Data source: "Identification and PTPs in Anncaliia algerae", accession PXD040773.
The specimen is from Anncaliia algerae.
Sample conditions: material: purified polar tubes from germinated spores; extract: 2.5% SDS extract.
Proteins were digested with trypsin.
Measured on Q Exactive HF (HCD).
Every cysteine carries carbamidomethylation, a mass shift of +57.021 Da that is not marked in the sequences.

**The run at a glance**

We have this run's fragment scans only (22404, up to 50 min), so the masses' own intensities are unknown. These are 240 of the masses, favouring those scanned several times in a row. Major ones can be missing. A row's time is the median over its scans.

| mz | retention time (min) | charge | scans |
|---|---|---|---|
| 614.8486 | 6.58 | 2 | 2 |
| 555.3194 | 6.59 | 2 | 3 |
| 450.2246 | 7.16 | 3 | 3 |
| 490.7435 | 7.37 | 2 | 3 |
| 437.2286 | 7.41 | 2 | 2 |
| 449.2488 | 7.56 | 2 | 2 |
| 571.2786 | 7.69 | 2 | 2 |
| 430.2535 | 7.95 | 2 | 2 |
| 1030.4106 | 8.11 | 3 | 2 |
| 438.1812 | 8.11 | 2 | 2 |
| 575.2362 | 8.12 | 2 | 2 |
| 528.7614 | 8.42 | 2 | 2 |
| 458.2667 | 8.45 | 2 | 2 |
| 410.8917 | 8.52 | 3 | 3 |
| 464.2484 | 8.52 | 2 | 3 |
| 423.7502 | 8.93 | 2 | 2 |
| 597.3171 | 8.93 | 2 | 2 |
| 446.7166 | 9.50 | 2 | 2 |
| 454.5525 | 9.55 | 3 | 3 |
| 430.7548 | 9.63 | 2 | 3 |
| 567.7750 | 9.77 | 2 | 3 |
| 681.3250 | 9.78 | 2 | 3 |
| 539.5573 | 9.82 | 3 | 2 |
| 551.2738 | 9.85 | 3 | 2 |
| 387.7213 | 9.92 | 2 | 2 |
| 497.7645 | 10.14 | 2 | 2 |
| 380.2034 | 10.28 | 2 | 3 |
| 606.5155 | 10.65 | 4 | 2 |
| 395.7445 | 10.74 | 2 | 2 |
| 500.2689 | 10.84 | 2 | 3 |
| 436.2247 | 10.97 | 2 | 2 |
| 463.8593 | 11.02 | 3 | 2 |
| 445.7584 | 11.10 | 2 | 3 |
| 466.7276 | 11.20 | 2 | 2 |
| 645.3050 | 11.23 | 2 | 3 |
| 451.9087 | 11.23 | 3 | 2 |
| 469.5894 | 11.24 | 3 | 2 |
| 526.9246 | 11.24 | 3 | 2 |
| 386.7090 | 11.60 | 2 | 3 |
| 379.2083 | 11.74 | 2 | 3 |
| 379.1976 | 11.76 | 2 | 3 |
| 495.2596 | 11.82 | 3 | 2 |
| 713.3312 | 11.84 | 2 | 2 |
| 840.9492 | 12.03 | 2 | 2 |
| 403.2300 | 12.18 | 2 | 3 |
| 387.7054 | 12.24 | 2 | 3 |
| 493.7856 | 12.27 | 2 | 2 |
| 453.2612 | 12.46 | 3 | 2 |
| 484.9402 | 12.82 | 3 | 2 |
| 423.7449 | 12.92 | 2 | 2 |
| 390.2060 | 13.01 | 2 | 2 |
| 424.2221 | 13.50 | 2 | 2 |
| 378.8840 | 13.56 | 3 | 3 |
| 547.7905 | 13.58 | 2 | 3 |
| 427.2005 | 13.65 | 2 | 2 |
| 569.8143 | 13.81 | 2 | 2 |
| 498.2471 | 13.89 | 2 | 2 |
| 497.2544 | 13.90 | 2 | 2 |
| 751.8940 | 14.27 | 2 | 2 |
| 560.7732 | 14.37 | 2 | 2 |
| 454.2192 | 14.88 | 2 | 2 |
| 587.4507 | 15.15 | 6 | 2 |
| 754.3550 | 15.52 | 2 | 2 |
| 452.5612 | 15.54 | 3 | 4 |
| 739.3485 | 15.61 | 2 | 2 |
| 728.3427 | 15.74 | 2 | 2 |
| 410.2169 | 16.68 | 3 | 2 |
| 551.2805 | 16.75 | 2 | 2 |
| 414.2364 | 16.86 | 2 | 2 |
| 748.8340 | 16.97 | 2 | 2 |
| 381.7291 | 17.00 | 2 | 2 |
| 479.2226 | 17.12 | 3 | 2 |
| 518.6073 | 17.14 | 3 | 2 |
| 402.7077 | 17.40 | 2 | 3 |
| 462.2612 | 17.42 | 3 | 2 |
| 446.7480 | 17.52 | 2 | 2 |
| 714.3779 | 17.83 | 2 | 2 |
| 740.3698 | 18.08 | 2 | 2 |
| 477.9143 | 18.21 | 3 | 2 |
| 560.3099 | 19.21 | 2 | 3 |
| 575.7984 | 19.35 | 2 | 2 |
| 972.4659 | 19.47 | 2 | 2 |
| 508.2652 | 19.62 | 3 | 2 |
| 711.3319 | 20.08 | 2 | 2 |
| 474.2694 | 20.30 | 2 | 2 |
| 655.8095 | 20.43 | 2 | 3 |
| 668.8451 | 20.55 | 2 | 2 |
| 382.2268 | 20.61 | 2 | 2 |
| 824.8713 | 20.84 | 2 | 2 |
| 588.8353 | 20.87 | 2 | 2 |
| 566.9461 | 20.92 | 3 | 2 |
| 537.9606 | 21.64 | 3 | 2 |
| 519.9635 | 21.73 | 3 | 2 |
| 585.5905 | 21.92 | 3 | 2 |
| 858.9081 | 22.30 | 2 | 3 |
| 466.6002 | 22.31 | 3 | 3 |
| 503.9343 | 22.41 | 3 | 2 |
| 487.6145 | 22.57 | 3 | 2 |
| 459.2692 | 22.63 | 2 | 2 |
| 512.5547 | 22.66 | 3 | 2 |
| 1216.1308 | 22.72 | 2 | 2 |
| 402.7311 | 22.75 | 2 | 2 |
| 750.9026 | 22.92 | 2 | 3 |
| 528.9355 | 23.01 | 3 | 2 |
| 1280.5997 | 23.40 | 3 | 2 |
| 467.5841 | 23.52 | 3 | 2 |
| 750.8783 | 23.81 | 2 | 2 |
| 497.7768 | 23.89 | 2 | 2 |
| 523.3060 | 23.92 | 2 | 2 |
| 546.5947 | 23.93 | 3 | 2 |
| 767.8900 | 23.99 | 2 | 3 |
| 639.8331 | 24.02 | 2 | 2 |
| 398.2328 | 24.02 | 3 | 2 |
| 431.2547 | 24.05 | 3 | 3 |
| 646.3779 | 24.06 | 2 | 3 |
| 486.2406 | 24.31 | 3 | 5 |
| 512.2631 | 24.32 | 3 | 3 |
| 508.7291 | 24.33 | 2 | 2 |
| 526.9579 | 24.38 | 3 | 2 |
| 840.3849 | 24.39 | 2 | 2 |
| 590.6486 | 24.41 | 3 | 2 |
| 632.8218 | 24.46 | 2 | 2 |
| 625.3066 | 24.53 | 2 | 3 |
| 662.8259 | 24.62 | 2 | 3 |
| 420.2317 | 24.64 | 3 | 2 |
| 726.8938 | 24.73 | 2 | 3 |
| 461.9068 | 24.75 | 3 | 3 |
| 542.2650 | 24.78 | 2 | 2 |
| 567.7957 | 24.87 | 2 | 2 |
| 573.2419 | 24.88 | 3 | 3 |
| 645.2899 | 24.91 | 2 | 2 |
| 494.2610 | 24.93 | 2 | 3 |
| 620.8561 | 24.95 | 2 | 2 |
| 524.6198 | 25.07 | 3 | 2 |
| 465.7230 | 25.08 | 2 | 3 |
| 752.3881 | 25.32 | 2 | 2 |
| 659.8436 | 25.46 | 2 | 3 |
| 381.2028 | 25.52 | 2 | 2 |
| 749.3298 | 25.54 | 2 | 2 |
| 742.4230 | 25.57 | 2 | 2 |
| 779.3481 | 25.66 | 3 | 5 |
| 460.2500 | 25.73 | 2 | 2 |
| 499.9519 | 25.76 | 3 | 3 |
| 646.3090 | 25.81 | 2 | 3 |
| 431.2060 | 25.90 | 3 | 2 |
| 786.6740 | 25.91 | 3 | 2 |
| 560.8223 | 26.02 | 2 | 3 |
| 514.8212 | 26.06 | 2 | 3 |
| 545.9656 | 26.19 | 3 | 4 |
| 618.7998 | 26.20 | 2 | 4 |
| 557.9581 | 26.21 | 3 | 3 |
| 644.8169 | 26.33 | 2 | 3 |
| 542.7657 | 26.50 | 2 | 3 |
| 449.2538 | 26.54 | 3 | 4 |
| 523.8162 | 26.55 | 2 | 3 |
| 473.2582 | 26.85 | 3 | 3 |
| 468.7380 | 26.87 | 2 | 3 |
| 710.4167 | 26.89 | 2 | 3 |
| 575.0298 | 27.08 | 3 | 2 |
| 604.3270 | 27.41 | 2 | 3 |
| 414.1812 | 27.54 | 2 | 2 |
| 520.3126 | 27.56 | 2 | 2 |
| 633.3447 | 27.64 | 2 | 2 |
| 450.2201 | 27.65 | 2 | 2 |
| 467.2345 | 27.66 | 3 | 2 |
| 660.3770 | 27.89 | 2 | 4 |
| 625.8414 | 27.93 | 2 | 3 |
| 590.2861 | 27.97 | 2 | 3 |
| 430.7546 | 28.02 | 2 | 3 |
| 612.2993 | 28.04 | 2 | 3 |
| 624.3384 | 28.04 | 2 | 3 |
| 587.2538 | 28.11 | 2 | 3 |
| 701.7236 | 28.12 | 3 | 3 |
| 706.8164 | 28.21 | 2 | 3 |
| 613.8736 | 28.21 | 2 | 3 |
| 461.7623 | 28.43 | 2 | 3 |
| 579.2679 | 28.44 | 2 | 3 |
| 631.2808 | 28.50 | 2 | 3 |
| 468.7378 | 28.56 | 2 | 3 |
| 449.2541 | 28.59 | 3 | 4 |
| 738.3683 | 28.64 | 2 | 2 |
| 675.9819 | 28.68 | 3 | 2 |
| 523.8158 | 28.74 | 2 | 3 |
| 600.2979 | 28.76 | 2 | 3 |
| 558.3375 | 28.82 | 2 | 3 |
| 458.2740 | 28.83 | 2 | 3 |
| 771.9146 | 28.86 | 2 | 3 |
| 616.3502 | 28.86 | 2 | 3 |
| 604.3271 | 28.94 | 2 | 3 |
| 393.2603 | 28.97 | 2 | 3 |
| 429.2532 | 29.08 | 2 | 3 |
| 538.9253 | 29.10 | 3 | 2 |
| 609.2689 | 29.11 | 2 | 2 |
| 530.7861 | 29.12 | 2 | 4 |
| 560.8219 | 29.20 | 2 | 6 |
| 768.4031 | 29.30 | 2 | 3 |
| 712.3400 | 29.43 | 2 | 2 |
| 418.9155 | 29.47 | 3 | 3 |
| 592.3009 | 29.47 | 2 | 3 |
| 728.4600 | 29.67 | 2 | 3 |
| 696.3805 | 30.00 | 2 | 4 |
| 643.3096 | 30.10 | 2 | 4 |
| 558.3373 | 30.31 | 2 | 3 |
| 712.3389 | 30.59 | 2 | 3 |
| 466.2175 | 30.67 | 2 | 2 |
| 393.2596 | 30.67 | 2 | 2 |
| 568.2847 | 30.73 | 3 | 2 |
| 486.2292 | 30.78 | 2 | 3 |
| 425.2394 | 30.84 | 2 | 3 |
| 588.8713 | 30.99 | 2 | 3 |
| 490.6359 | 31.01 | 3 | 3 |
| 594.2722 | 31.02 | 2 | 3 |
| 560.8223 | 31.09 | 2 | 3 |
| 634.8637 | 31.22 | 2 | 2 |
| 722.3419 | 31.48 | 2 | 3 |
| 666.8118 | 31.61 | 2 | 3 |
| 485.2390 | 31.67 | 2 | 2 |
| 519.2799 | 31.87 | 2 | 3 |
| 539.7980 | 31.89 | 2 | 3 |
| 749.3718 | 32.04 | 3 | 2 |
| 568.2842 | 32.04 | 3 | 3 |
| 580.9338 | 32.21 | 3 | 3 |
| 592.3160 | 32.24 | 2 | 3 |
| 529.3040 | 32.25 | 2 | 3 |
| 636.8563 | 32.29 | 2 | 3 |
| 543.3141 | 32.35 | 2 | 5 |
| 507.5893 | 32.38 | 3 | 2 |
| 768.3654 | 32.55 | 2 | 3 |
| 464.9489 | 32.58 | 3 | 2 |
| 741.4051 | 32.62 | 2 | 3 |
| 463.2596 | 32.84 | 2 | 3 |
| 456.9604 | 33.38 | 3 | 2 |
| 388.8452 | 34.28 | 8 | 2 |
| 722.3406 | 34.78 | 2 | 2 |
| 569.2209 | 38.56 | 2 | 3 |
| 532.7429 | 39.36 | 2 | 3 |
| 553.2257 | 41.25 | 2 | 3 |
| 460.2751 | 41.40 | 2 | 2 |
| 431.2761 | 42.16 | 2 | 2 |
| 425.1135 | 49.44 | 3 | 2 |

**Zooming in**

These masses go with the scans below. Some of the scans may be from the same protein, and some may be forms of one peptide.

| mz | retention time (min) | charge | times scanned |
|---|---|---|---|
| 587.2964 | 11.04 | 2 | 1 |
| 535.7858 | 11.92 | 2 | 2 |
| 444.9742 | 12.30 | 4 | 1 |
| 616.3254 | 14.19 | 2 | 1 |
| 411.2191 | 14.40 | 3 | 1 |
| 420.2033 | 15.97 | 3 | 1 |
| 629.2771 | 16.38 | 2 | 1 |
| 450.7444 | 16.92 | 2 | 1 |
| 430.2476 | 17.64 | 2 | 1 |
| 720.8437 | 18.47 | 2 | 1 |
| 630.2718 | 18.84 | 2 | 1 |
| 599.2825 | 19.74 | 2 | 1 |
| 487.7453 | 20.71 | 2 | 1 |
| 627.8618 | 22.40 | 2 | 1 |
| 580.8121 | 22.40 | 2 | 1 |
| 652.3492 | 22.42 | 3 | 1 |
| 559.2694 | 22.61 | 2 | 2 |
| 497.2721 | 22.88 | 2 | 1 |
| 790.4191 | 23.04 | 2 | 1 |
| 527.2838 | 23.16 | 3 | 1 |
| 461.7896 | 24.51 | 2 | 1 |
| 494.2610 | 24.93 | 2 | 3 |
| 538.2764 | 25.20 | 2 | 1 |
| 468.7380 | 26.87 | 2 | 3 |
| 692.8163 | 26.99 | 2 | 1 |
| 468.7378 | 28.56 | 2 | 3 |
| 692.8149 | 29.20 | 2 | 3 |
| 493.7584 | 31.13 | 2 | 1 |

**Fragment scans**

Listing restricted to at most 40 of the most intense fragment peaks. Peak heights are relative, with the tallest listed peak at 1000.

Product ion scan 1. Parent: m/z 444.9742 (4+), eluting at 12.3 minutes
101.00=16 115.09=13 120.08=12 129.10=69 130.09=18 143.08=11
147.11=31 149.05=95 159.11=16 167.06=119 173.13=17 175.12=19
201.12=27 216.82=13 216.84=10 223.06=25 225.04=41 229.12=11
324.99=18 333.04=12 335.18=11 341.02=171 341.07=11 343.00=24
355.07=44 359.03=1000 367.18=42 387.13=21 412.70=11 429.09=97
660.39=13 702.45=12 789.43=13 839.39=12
Top candidate: none found

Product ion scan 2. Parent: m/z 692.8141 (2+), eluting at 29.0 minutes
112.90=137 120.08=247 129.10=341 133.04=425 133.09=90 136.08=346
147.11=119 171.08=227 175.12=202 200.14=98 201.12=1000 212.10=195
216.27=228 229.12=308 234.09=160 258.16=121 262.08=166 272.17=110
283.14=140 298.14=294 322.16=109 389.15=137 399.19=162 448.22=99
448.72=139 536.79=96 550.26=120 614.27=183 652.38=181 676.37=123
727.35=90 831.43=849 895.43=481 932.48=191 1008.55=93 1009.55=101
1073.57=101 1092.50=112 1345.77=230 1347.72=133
Top candidate: DICTPAIYEM(+15.99)R
Certainty: near certain
From: Uncharacterized protein (H312_02172, A0A059EZH6)
Ion assignments: 133.04 (immonium C(cam)), 136.08 (immonium Y), 175.12 (y1), 201.12 (a2), 229.12 (b2), 258.16 (y2-CH4SO), 322.16 (y2), 389.15 (b3), 448.22 (y7++), 550.26 (y4-CH4SO), 614.27 (y4), 727.35 (y5), 831.43 (y7-CH4SO), 895.43 (y7)

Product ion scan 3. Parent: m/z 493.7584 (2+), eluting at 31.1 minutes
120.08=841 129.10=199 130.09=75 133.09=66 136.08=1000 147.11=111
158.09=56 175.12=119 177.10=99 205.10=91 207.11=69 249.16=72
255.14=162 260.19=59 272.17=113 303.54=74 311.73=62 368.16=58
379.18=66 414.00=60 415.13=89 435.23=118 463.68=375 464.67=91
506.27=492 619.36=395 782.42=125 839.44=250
Top candidate: FGYLAYPR
Certainty: near certain
From: UBC core domain-containing protein (H312_01786, A0A059F198)
Ion assignments: 120.08 (immonium F), 136.08 (immonium Y), 158.09 (y1-NH3), 175.12 (y1), 177.10 (a2), 205.10 (b2), 255.14 (y2-NH3), 272.17 (y2), 368.16 (b3), 435.23 (y3), 506.27 (y4), 619.36 (y5), 782.42 (y6), 839.44 (y7)

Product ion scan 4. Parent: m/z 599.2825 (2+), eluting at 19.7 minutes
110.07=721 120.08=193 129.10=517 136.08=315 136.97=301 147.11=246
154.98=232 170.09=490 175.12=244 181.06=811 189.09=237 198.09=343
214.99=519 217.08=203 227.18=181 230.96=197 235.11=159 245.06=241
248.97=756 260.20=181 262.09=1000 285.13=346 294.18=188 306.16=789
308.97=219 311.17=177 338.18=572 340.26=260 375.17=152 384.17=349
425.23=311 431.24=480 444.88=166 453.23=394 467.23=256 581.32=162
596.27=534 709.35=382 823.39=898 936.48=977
Top candidate: NM(+15.99)LNIEEYR
Certainty: near certain
From: Large ribosomal subunit protein eL19 domain-containing protein (H312_03540, A0A059EW13)
Ion assignments: 136.08 (immonium Y), 175.12 (y1), 198.09 (b2-CH4SO), 245.06 (b2-NH3), 262.09 (b2), 311.17 (b3-CH4SO), 338.18 (y2), 375.17 (b3), 467.23 (y3), 596.27 (y4), 709.35 (y5), 823.39 (y6), 936.48 (y7)

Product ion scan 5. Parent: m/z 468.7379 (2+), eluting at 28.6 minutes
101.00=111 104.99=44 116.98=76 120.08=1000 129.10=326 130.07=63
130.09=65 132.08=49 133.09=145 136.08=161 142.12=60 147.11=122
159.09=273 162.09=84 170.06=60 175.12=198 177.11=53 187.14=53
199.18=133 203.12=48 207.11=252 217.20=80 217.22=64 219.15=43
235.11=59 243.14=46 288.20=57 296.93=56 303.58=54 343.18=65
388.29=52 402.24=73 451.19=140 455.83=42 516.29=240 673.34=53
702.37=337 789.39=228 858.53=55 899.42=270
Top candidate: FSWNNLR
Certainty: near certain
From: Uncharacterized protein (H312_02543, A0A059EZB5)
Ion assignments: 120.08 (immonium F), 159.09 (immonium W), 175.12 (y1), 207.11 (a2), 235.11 (b2), 288.20 (y2), 343.18 (y5-NH3++), 402.24 (y3), 516.29 (y4), 702.37 (y5), 789.39 (y6)

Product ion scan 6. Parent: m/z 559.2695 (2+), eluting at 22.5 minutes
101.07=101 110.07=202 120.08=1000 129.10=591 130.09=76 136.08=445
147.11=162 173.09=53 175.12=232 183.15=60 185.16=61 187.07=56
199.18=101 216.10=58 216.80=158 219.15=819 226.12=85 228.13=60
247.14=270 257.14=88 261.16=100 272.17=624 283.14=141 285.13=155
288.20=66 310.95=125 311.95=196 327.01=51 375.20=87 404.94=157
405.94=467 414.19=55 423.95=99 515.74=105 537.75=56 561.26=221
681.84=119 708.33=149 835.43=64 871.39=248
Top candidate: FVYFGENNK
Certainty: near certain
From: Signal recognition particle receptor subunit beta (H312_00247, A0A059F5F9)
Ion assignments: 120.08 (immonium F), 129.10 (y1-H2O), 130.09 (y1-NH3), 136.08 (immonium Y), 147.11 (y1), 187.07 (int. GE), 219.15 (a2), 247.14 (b2), 261.16 (y2), 375.20 (y3), 561.26 (y5), 708.33 (y6), 871.39 (y7)

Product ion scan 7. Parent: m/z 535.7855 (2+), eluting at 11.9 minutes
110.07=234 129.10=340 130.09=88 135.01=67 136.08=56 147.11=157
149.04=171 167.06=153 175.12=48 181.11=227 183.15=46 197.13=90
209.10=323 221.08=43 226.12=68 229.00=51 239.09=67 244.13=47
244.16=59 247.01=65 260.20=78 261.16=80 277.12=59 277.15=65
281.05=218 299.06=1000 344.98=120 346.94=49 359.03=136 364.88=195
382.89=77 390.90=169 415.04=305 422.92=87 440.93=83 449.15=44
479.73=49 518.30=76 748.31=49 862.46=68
Top candidate: no peptide assigned

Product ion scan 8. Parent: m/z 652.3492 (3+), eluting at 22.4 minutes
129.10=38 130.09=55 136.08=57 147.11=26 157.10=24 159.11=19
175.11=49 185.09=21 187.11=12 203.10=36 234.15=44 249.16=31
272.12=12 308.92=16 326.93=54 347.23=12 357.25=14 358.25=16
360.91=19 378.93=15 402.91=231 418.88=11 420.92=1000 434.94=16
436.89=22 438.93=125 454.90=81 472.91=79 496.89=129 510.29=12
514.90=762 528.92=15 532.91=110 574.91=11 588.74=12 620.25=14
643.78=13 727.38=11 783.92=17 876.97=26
Top candidate: TTSVLNTGEKVDTVYISK
Certainty: very likely
From: Uncharacterized protein (H312_02172, A0A059EZH6)
Ion assignments: 129.10 (y1-H2O), 130.09 (y1-NH3), 136.08 (immonium Y), 147.11 (y1), 175.11 (a2), 185.09 (b2-H2O), 203.10 (b2), 234.15 (y2), 272.12 (b3-H2O), 347.23 (y3), 510.29 (y4), 727.38 (y13++), 783.92 (y14++), 876.97 (y16++)

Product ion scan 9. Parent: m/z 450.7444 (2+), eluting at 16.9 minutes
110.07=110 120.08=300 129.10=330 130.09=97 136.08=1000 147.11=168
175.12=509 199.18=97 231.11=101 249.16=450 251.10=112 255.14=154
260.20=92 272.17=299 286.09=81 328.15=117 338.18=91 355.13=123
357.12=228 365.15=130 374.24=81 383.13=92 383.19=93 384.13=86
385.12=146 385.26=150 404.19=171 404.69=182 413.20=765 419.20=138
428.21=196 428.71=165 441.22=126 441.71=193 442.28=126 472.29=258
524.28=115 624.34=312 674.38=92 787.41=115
Top candidate: LYSYNIK
Certainty: very likely
From: RPN1 N-terminal domain-containing protein (H312_03248, A0A059EWV9)
Ion assignments: 129.10 (y1-H2O), 130.09 (y1-NH3), 136.08 (immonium Y), 147.11 (y1), 249.16 (a2), 260.20 (y2), 365.15 (int. SYN), 374.24 (y3), 624.34 (y5), 787.41 (y6)

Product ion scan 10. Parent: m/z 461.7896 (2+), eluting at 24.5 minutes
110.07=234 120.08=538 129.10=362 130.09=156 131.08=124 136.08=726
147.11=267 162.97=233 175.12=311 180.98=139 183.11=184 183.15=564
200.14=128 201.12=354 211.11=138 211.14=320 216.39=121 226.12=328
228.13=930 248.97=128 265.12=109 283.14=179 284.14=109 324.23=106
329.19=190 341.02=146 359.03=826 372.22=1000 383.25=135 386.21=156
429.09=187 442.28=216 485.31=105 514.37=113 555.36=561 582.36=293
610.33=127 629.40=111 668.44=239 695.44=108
Top candidate: LNLPLPQK
Certainty: near certain
From: RPN1 N-terminal domain-containing protein (H312_03248, A0A059EWV9)
Ion assignments: 129.10 (y1-H2O), 130.09 (y1-NH3), 147.11 (y1), 200.14 (a2), 211.11 (b2-NH3), 228.13 (b2), 324.23 (int. LPL), 372.22 (y3), 485.31 (y4), 582.36 (y5), 695.44 (y6)

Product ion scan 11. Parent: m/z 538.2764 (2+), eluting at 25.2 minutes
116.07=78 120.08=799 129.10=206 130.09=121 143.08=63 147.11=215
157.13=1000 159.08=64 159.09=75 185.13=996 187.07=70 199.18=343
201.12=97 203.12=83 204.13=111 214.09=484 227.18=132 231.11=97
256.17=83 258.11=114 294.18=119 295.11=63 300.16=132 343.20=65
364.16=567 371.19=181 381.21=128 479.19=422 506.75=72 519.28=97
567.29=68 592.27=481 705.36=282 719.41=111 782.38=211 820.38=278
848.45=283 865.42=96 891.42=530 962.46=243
Top candidate: LAADILDCGK
Certainty: near certain
From: Large ribosomal subunit protein eL19 domain-containing protein (H312_03540, A0A059EW13)
Ion assignments: 129.10 (y1-H2O), 130.09 (y1-NH3), 143.08 (int. AA), 147.11 (y1), 157.13 (a2), 159.08 (int. AD-CO), 185.13 (b2), 187.07 (int. AD), 199.18 (int. IL-CO), 204.13 (y2), 227.18 (int. IL), 256.17 (b3), 258.11 (int. AAD), 300.16 (int. ADI), 343.20 (a4), 364.16 (y3), 371.19 (b4), 479.19 (y4), 592.27 (y5), 705.36 (y6), 820.38 (y7), 891.42 (y8), 962.46 (y9)

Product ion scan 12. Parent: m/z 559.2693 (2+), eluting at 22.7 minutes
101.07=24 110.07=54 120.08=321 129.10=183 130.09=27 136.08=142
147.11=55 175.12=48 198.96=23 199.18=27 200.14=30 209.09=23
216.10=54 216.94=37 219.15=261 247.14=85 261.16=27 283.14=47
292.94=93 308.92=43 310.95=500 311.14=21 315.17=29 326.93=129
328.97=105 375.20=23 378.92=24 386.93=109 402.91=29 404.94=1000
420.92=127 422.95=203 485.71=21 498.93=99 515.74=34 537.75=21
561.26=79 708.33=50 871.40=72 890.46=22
The same precursor as scan 6 and at about the same time. Shared peaks include that scan's b2, y1, y2, y3, y5, y6 and y7.
Top candidate: FVYFGENNK
Certainty: near certain
From: Signal recognition particle receptor subunit beta (H312_00247, A0A059F5F9)
Ion assignments: 120.08 (immonium F), 129.10 (y1-H2O), 130.09 (y1-NH3), 136.08 (immonium Y), 147.11 (y1), 219.15 (a2), 247.14 (b2), 261.16 (y2), 375.20 (y3), 561.26 (y5), 708.33 (y6), 871.40 (y7)

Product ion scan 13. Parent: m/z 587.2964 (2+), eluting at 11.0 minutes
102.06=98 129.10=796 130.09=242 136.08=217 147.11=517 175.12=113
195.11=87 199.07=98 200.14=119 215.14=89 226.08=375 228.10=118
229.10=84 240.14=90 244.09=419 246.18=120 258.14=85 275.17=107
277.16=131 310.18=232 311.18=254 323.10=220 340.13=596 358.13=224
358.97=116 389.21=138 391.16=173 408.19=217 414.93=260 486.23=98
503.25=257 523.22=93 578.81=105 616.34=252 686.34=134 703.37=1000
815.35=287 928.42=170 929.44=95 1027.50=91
Top candidate: ENNISLNNQK
Certainty: near certain
From: Calponin-homology (CH) domain-containing protein (H312_03170, A0A059EWM5)
Ion assignments: 102.06 (a1), 129.10 (y1-H2O), 130.09 (y1-NH3), 147.11 (y1), 226.08 (b2-H2O), 244.09 (b2), 258.14 (y2-NH3), 275.17 (y2), 340.13 (b3-H2O), 358.13 (b3), 389.21 (y3), 486.23 (y4-NH3), 503.25 (y4), 616.34 (y5), 686.34 (y6-NH3), 703.37 (y6)

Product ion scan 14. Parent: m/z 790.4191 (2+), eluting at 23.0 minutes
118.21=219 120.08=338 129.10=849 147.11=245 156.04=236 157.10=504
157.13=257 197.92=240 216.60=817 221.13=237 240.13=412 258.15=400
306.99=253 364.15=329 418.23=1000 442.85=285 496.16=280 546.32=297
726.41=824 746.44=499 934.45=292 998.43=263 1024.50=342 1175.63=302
Top candidate: GVTFDSGGISIKPSSK
Certainty: very likely
From: leucyl aminopeptidase (H312_03374, A0A059EWH2)
Ion assignments: 120.08 (immonium F), 129.10 (a2), 147.11 (y1), 157.10 (b2), 240.13 (b3-H2O), 258.15 (b3), 364.15 (int. TFD), 418.23 (y4), 546.32 (y5), 746.44 (y7), 1175.63 (y12)

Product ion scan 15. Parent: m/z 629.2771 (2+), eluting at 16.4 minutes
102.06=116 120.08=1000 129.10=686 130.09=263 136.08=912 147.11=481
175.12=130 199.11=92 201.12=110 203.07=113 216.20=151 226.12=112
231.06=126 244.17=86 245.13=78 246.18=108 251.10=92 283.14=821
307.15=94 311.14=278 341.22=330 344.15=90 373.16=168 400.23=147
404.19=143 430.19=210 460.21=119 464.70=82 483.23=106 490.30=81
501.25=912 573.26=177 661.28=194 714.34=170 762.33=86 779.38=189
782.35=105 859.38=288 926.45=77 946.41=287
Top candidate: FYSPTCPPCK with an M+1 precursor
Certainty: near certain
From: Thioredoxin domain-containing protein (H312_00589, A0A059F4Q0)
Ion assignments: 120.08 (immonium F), 129.10 (y1-H2O), 130.09 (y1-NH3), 136.08 (immonium Y), 147.11 (y1), 199.11 (int. PT), 251.10 (int. YS), 283.14 (a2), 307.15 (y2), 311.14 (b2), 373.16 (y6-NH3++), 404.19 (y3), 430.19 (y7++), 464.70 (y8-H2O++), 501.25 (y4), 661.28 (y5), 762.33 (y6), 859.38 (y7), 946.41 (y8)

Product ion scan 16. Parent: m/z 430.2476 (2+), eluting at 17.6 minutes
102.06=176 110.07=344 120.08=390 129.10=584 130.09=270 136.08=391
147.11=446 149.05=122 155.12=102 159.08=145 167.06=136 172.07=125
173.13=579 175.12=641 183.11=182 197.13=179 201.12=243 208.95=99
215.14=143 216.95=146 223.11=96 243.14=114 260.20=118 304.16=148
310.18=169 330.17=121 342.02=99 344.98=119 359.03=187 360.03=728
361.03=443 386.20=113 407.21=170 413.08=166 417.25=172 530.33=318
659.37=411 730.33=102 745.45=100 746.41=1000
Top candidate: ISEILER
Certainty: near certain
From: RPN1 N-terminal domain-containing protein (H312_03248, A0A059EWV9)
Ion assignments: 102.06 (immonium E), 173.13 (a2), 175.12 (y1), 183.11 (b2-H2O), 201.12 (b2), 304.16 (y2), 330.17 (b3), 417.25 (y3), 530.33 (y4), 659.37 (y5), 746.41 (y6)

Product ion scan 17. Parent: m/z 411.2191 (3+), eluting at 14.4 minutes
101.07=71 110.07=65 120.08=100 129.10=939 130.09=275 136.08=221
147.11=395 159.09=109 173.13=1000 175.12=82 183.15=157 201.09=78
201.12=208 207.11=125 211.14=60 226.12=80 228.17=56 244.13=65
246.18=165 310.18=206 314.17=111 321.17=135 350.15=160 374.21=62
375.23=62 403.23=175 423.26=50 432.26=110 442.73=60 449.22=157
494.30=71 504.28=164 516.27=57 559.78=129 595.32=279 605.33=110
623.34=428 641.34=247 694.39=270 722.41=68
Top candidate: ISFDKHEISR
Certainty: near certain
From: Calponin-homology (CH) domain-containing protein (H312_03170, A0A059EWM5)
Ion assignments: 110.07 (immonium H), 120.08 (immonium F), 173.13 (a2), 175.12 (y1), 201.12 (b2), 244.13 (y4-NH3++), 321.17 (y5++), 375.23 (y3), 442.73 (y7++), 504.28 (y4), 516.27 (y8++), 559.78 (y9++), 641.34 (y5)

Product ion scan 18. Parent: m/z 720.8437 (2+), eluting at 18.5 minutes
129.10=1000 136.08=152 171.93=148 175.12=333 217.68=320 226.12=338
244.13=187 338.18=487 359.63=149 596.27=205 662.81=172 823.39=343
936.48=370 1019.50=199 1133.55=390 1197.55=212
Compared with scan 4, this peptide measures about 243.12 Da heavier. Shared peaks include that scan's y1, y2, y4, y6 and y7.
Top candidate: DKNM(+15.99)LNIEEYR
Certainty: very likely
From: Large ribosomal subunit protein eL19 domain-containing protein (H312_03540, A0A059EW13)
Ion assignments: 136.08 (immonium Y), 175.12 (y1), 226.12 (b2-H2O), 244.13 (b2), 338.18 (y2), 596.27 (y4), 823.39 (y6), 936.48 (y7), 1197.55 (y9)

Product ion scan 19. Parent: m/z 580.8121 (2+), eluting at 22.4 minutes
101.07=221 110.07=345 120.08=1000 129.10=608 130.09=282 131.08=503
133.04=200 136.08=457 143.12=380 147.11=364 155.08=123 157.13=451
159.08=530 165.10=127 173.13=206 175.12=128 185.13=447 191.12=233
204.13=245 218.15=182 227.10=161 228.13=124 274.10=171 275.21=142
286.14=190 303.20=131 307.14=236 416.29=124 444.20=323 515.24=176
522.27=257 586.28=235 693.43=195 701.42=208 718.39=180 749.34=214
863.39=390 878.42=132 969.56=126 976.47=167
Top candidate: SADSVDVALVGK
Certainty: near certain
From: leucyl aminopeptidase (H312_03374, A0A059EWH2)
Ion assignments: 129.10 (y1-H2O), 130.09 (y1-NH3), 131.08 (a2), 147.11 (y1), 159.08 (b2), 204.13 (y2), 274.10 (b3), 286.14 (int. DVA), 303.20 (y3), 416.29 (y4), 701.42 (y7)

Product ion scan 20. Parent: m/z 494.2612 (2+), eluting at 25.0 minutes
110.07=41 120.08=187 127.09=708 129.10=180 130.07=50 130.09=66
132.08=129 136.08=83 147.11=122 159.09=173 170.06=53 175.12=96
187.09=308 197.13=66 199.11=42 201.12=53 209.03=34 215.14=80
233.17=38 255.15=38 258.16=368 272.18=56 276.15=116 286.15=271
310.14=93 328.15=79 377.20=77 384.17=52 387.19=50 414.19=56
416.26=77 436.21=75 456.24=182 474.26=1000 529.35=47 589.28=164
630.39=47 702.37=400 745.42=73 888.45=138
Top candidate: VWLDPTEK
Certainty: near certain
From: Large ribosomal subunit protein eL19 domain-containing protein (H312_03540, A0A059EW13)
Ion assignments: 129.10 (y1-H2O), 130.09 (y1-NH3), 147.11 (y1), 159.09 (immonium W), 199.11 (int. PT), 258.16 (a2), 276.15 (y2), 286.15 (b2), 310.14 (int. PTE-H2O), 328.15 (int. PTE), 377.20 (y3), 436.21 (y7-NH3++), 456.24 (y4-H2O), 474.26 (y4), 589.28 (y5), 702.37 (y6), 888.45 (y7)

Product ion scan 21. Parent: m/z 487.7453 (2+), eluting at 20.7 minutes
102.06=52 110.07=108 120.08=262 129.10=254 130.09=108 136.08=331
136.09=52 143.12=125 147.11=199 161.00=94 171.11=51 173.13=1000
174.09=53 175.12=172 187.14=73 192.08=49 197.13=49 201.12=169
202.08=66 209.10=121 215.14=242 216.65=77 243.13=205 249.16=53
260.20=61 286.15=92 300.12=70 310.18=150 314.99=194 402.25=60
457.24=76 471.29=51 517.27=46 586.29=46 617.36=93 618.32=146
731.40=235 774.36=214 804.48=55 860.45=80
Top candidate: SITSEFYK
Certainty: very likely
From: Calponin-homology (CH) domain-containing protein (H312_03170, A0A059EWM5)
Ion assignments: 102.06 (immonium E), 120.08 (immonium F), 129.10 (y1-H2O), 130.09 (y1-NH3), 136.08 (immonium Y), 147.11 (y1), 173.13 (a2), 187.14 (int. IT-CO), 197.13 (int. IT-H2O), 201.12 (b2), 215.14 (int. IT), 310.18 (y2), 457.24 (y3), 586.29 (y4), 774.36 (y6)

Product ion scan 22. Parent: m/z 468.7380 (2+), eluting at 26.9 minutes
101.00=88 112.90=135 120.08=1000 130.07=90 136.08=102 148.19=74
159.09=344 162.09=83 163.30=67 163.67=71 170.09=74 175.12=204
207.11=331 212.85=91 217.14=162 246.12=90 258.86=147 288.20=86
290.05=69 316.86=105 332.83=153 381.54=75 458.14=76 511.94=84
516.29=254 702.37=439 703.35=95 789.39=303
The same precursor as scan 5, but 2 min earlier. Shared peaks include scan 5's y1, y2, y4, y5 and y6.
Top candidate: FSWNNLR
Certainty: near certain
From: Uncharacterized protein (H312_02543, A0A059EZB5)
Ion assignments: 120.08 (immonium F), 159.09 (immonium W), 175.12 (y1), 207.11 (a2), 288.20 (y2), 516.29 (y4), 702.37 (y5), 789.39 (y6)

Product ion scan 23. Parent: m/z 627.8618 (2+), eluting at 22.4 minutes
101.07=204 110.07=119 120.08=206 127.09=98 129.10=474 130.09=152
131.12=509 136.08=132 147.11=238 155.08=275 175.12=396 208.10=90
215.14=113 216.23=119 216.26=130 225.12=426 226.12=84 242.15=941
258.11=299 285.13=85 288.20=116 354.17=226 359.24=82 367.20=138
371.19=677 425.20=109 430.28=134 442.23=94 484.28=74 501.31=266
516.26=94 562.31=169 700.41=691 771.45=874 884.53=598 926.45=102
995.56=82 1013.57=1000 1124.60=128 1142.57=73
Top candidate: IQELAAQAAALR
Certainty: near certain
From: Large ribosomal subunit protein eL19 domain-containing protein (H312_03540, A0A059EW13)
Ion assignments: 101.07 (immonium Q), 175.12 (y1), 225.12 (b2-NH3), 242.15 (b2), 258.11 (int. QE), 288.20 (y2), 354.17 (b3-NH3), 359.24 (y3), 371.19 (b3), 430.28 (y4), 442.23 (int. QELA), 501.31 (y5), 562.31 (y11-H2O++), 700.41 (y7), 771.45 (y8), 884.53 (y9), 995.56 (y10-H2O), 1013.57 (y10), 1124.60 (y11-NH3)

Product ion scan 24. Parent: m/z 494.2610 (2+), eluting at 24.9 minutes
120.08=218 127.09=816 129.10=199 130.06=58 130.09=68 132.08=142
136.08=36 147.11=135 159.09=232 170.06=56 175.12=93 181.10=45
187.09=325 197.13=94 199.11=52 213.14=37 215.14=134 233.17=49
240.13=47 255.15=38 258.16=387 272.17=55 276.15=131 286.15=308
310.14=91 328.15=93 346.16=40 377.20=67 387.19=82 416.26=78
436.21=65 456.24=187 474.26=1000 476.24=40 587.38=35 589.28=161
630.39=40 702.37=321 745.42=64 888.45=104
Same precursor as scan 20 and at about the same time. Recurring here: that scan's b2, y1, y2, y3, y4, y5, y6 and y7.
Top candidate: VWLDPTEK
Certainty: near certain
From: Large ribosomal subunit protein eL19 domain-containing protein (H312_03540, A0A059EW13)
Ion assignments: 129.10 (y1-H2O), 130.09 (y1-NH3), 147.11 (y1), 159.09 (immonium W), 181.10 (int. PT-H2O), 199.11 (int. PT), 258.16 (a2), 276.15 (y2), 286.15 (b2), 310.14 (int. PTE-H2O), 328.15 (int. PTE), 377.20 (y3), 436.21 (y7-NH3++), 456.24 (y4-H2O), 474.26 (y4), 589.28 (y5), 702.37 (y6), 888.45 (y7)

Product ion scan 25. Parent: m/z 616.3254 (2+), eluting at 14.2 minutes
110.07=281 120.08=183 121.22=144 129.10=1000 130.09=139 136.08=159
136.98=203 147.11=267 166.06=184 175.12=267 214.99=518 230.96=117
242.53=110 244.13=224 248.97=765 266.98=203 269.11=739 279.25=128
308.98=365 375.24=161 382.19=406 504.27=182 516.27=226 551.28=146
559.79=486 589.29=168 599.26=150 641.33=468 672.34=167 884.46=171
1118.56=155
Same neutral mass as scan 17, in a different charge state and at about the same time. Recurring here: that scan's y1, y3, y4, y5, y8++ and y9++.
Top candidate: ISFDKHEISR
Certainty: near certain
From: Calponin-homology (CH) domain-containing protein (H312_03170, A0A059EWM5)
Ion assignments: 110.07 (immonium H), 120.08 (immonium F), 175.12 (y1), 375.24 (y3), 504.27 (y4), 516.27 (y8++), 559.79 (y9++), 641.33 (y5), 884.46 (y7), 1118.56 (y9)

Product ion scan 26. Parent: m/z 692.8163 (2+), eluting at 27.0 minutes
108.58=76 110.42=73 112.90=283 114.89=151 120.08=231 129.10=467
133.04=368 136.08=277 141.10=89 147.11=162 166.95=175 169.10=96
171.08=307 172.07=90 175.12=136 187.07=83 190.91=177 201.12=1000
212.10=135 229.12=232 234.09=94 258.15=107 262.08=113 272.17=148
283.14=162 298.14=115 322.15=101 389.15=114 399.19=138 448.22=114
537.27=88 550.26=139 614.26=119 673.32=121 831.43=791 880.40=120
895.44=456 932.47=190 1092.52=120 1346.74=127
Same precursor as scan 2, but 2 min earlier. Shared peaks include that scan's b2, b3, y1, y2, y4, y7 and y7++.
Top candidate: DICTPAIYEM(+15.99)R
Certainty: near certain
From: Uncharacterized protein (H312_02172, A0A059EZH6)
Ion assignments: 133.04 (immonium C(cam)), 136.08 (immonium Y), 175.12 (y1), 201.12 (a2), 229.12 (b2), 322.15 (y2), 389.15 (b3), 448.22 (y7++), 550.26 (y4-CH4SO), 614.26 (y4), 895.44 (y7), 1092.52 (y9-CH4SO)

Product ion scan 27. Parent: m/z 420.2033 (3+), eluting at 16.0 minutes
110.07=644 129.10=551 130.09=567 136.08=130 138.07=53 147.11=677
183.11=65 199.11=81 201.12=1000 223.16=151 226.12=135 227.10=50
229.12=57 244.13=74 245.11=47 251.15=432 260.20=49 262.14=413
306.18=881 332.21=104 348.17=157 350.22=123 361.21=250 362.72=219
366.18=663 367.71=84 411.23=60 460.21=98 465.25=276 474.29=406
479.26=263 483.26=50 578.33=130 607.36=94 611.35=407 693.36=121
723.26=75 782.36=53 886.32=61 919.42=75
Top candidate: LPEHDEDYLK
Certainty: very likely
From: Uncharacterized protein (H312_02172, A0A059EZH6)
Ion assignments: 110.07 (immonium H), 129.10 (y1-H2O), 130.09 (y1-NH3), 136.08 (immonium Y), 147.11 (y1), 260.20 (y2), 460.21 (y7++), 723.26 (int. PEHDED), 782.36 (y6), 919.42 (y7)

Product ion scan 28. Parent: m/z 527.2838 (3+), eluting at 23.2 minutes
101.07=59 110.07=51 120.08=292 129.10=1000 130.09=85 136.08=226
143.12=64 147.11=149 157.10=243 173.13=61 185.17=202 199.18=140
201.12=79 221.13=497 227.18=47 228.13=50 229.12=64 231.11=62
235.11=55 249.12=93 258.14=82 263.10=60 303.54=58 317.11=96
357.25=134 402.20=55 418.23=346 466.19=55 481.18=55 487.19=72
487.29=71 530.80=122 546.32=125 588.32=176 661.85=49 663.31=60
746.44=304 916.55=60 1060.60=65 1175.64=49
Same neutral mass as scan 14, at another charge and at about the same time. Recurring here: that scan's b2, b3, y1, y4, y5 and y7.
Top candidate: GVTFDSGGISIKPSSK
Certainty: near certain
From: leucyl aminopeptidase (H312_03374, A0A059EWH2)
Ion assignments: 120.08 (immonium F), 129.10 (a2), 130.09 (y1-NH3), 147.11 (y1), 157.10 (b2), 173.13 (int. VT-CO), 201.12 (int. VT), 221.13 (int. TF-CO), 228.13 (int. GGI), 231.11 (int. TF-H2O), 235.11 (int. FD-CO), 249.12 (int. TF), 258.14 (b3), 263.10 (int. FD), 317.11 (int. DSGG), 418.23 (y4), 487.29 (y10++), 530.80 (y11++), 546.32 (y5), 588.32 (y12++), 661.85 (y13++), 746.44 (y7), 916.55 (y9), 1060.60 (y11)

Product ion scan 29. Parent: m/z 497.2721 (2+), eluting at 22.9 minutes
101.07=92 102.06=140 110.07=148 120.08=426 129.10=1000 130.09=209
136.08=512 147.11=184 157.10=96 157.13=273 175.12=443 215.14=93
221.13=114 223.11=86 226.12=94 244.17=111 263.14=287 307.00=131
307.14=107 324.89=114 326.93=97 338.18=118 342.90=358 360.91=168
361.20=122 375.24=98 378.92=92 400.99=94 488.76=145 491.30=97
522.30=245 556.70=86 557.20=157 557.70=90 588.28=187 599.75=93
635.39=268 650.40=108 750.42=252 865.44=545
Top candidate: KDDLFSIR
Certainty: near certain
From: leucyl aminopeptidase (H312_03374, A0A059EWH2)
Ion assignments: 120.08 (immonium F), 175.12 (y1), 226.12 (b2-H2O), 375.24 (y3), 488.76 (prec-NH3++), 522.30 (y4), 635.39 (y5), 750.42 (y6), 865.44 (y7)

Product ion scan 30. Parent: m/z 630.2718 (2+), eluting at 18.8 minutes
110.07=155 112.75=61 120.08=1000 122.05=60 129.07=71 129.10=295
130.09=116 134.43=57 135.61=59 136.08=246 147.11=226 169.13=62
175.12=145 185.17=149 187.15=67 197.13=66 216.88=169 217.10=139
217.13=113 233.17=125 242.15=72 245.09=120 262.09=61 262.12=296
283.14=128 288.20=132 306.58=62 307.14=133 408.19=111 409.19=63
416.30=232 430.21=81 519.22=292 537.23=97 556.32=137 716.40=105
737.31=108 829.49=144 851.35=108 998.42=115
Top candidate: FNFNAEETCK
Certainty: near certain
From: Uncharacterized protein (H312_00474, A0A059F4G8)
Ion assignments: 120.08 (immonium F), 129.10 (y1-H2O), 130.09 (y1-NH3), 147.11 (y1), 245.09 (b2-NH3), 262.12 (b2), 307.14 (y2), 408.19 (y3), 409.19 (b3), 519.22 (y4-H2O), 537.23 (y4), 737.31 (y6), 851.35 (y7), 998.42 (y8)

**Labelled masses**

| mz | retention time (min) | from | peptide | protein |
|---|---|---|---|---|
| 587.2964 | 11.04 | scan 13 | ENNISLNNQK | Calponin-homology (CH) domain-containing protein (A0A059EWM5) |
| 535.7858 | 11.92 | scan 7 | unknown | - |
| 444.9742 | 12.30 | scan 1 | unknown | - |
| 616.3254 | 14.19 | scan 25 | ISFDKHEISR | Calponin-homology (CH) domain-containing protein (A0A059EWM5) |
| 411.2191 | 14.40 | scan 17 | ISFDKHEISR | Calponin-homology (CH) domain-containing protein (A0A059EWM5) |
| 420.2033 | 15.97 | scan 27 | LPEHDEDYLK | Uncharacterized protein (A0A059EZH6) |
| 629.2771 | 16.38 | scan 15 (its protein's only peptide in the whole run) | FYSPTCPPCK with an M+1 precursor | Thioredoxin domain-containing protein (A0A059F4Q0) (rests on one peptide) |
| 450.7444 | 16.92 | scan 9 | LYSYNIK | RPN1 N-terminal domain-containing protein (A0A059EWV9) |
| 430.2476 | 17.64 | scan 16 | ISEILER | RPN1 N-terminal domain-containing protein (A0A059EWV9) |
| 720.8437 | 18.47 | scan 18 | DKNM(+15.99)LNIEEYR | Large ribosomal subunit protein eL19 domain-containing protein (A0A059EW13) |
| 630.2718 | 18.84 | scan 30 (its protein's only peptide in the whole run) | FNFNAEETCK | Uncharacterized protein (A0A059F4G8) (rests on one peptide) |
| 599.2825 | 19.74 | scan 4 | NM(+15.99)LNIEEYR | Large ribosomal subunit protein eL19 domain-containing protein (A0A059EW13) |
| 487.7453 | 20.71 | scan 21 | SITSEFYK | Calponin-homology (CH) domain-containing protein (A0A059EWM5) |
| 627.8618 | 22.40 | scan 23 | IQELAAQAAALR | Large ribosomal subunit protein eL19 domain-containing protein (A0A059EW13) |
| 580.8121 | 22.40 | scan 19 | SADSVDVALVGK | leucyl aminopeptidase (A0A059EWH2) |
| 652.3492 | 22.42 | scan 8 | TTSVLNTGEKVDTVYISK | Uncharacterized protein (A0A059EZH6) |
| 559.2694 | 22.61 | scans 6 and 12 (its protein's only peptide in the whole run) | FVYFGENNK | Signal recognition particle receptor subunit beta (A0A059F5F9) (rests on one peptide) |
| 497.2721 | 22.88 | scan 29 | KDDLFSIR | leucyl aminopeptidase (A0A059EWH2) |
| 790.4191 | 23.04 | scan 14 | GVTFDSGGISIKPSSK | leucyl aminopeptidase (A0A059EWH2) |
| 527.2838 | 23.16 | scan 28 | GVTFDSGGISIKPSSK | leucyl aminopeptidase (A0A059EWH2) |
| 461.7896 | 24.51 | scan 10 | LNLPLPQK | RPN1 N-terminal domain-containing protein (A0A059EWV9) |
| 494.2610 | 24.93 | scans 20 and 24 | VWLDPTEK | Large ribosomal subunit protein eL19 domain-containing protein (A0A059EW13) |
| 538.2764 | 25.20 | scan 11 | LAADILDCGK | Large ribosomal subunit protein eL19 domain-containing protein (A0A059EW13) |
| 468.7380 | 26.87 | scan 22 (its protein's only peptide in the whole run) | FSWNNLR | Uncharacterized protein (A0A059EZB5) (rests on one peptide) |
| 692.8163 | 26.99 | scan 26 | DICTPAIYEM(+15.99)R | Uncharacterized protein (A0A059EZH6) |
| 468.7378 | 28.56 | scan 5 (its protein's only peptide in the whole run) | FSWNNLR | Uncharacterized protein (A0A059EZB5) (rests on one peptide) |
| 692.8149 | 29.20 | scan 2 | DICTPAIYEM(+15.99)R | Uncharacterized protein (A0A059EZH6) |
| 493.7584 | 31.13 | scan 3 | FGYLAYPR | UBC core domain-containing protein (A0A059F198) |

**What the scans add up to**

- Scans 2, 8, 26 and 27: 3 peptides of Uncharacterized protein (H312_02172, A0A059EZH6). These scans cover residues 114-152 of its 173 residues.
- Scans 4, 11, 18, 20, 23 and 24: 5 peptides of Large ribosomal subunit protein eL19 domain-containing protein (H312_03540, A0A059EW13). These scans cover residues 10-19, 22-29, 111-121 and 152-163 of its 166 residues.
- Scans 9, 10 and 16: 3 peptides of RPN1 N-terminal domain-containing protein (H312_03248, A0A059EWV9). These scans cover residues 235-242 and 655-668 of its 814 residues.
- Scans 13, 17, 21 and 25: 3 peptides of Calponin-homology (CH) domain-containing protein (H312_03170, A0A059EWM5). These scans cover residues 158-167, 174-183 and 484-491 of its 654 residues.
- Scans 14, 19, 28 and 29: 3 peptides of leucyl aminopeptidase (H312_03374, A0A059EWH2). These scans cover residues 77-84 and 228-255 of its 475 residues.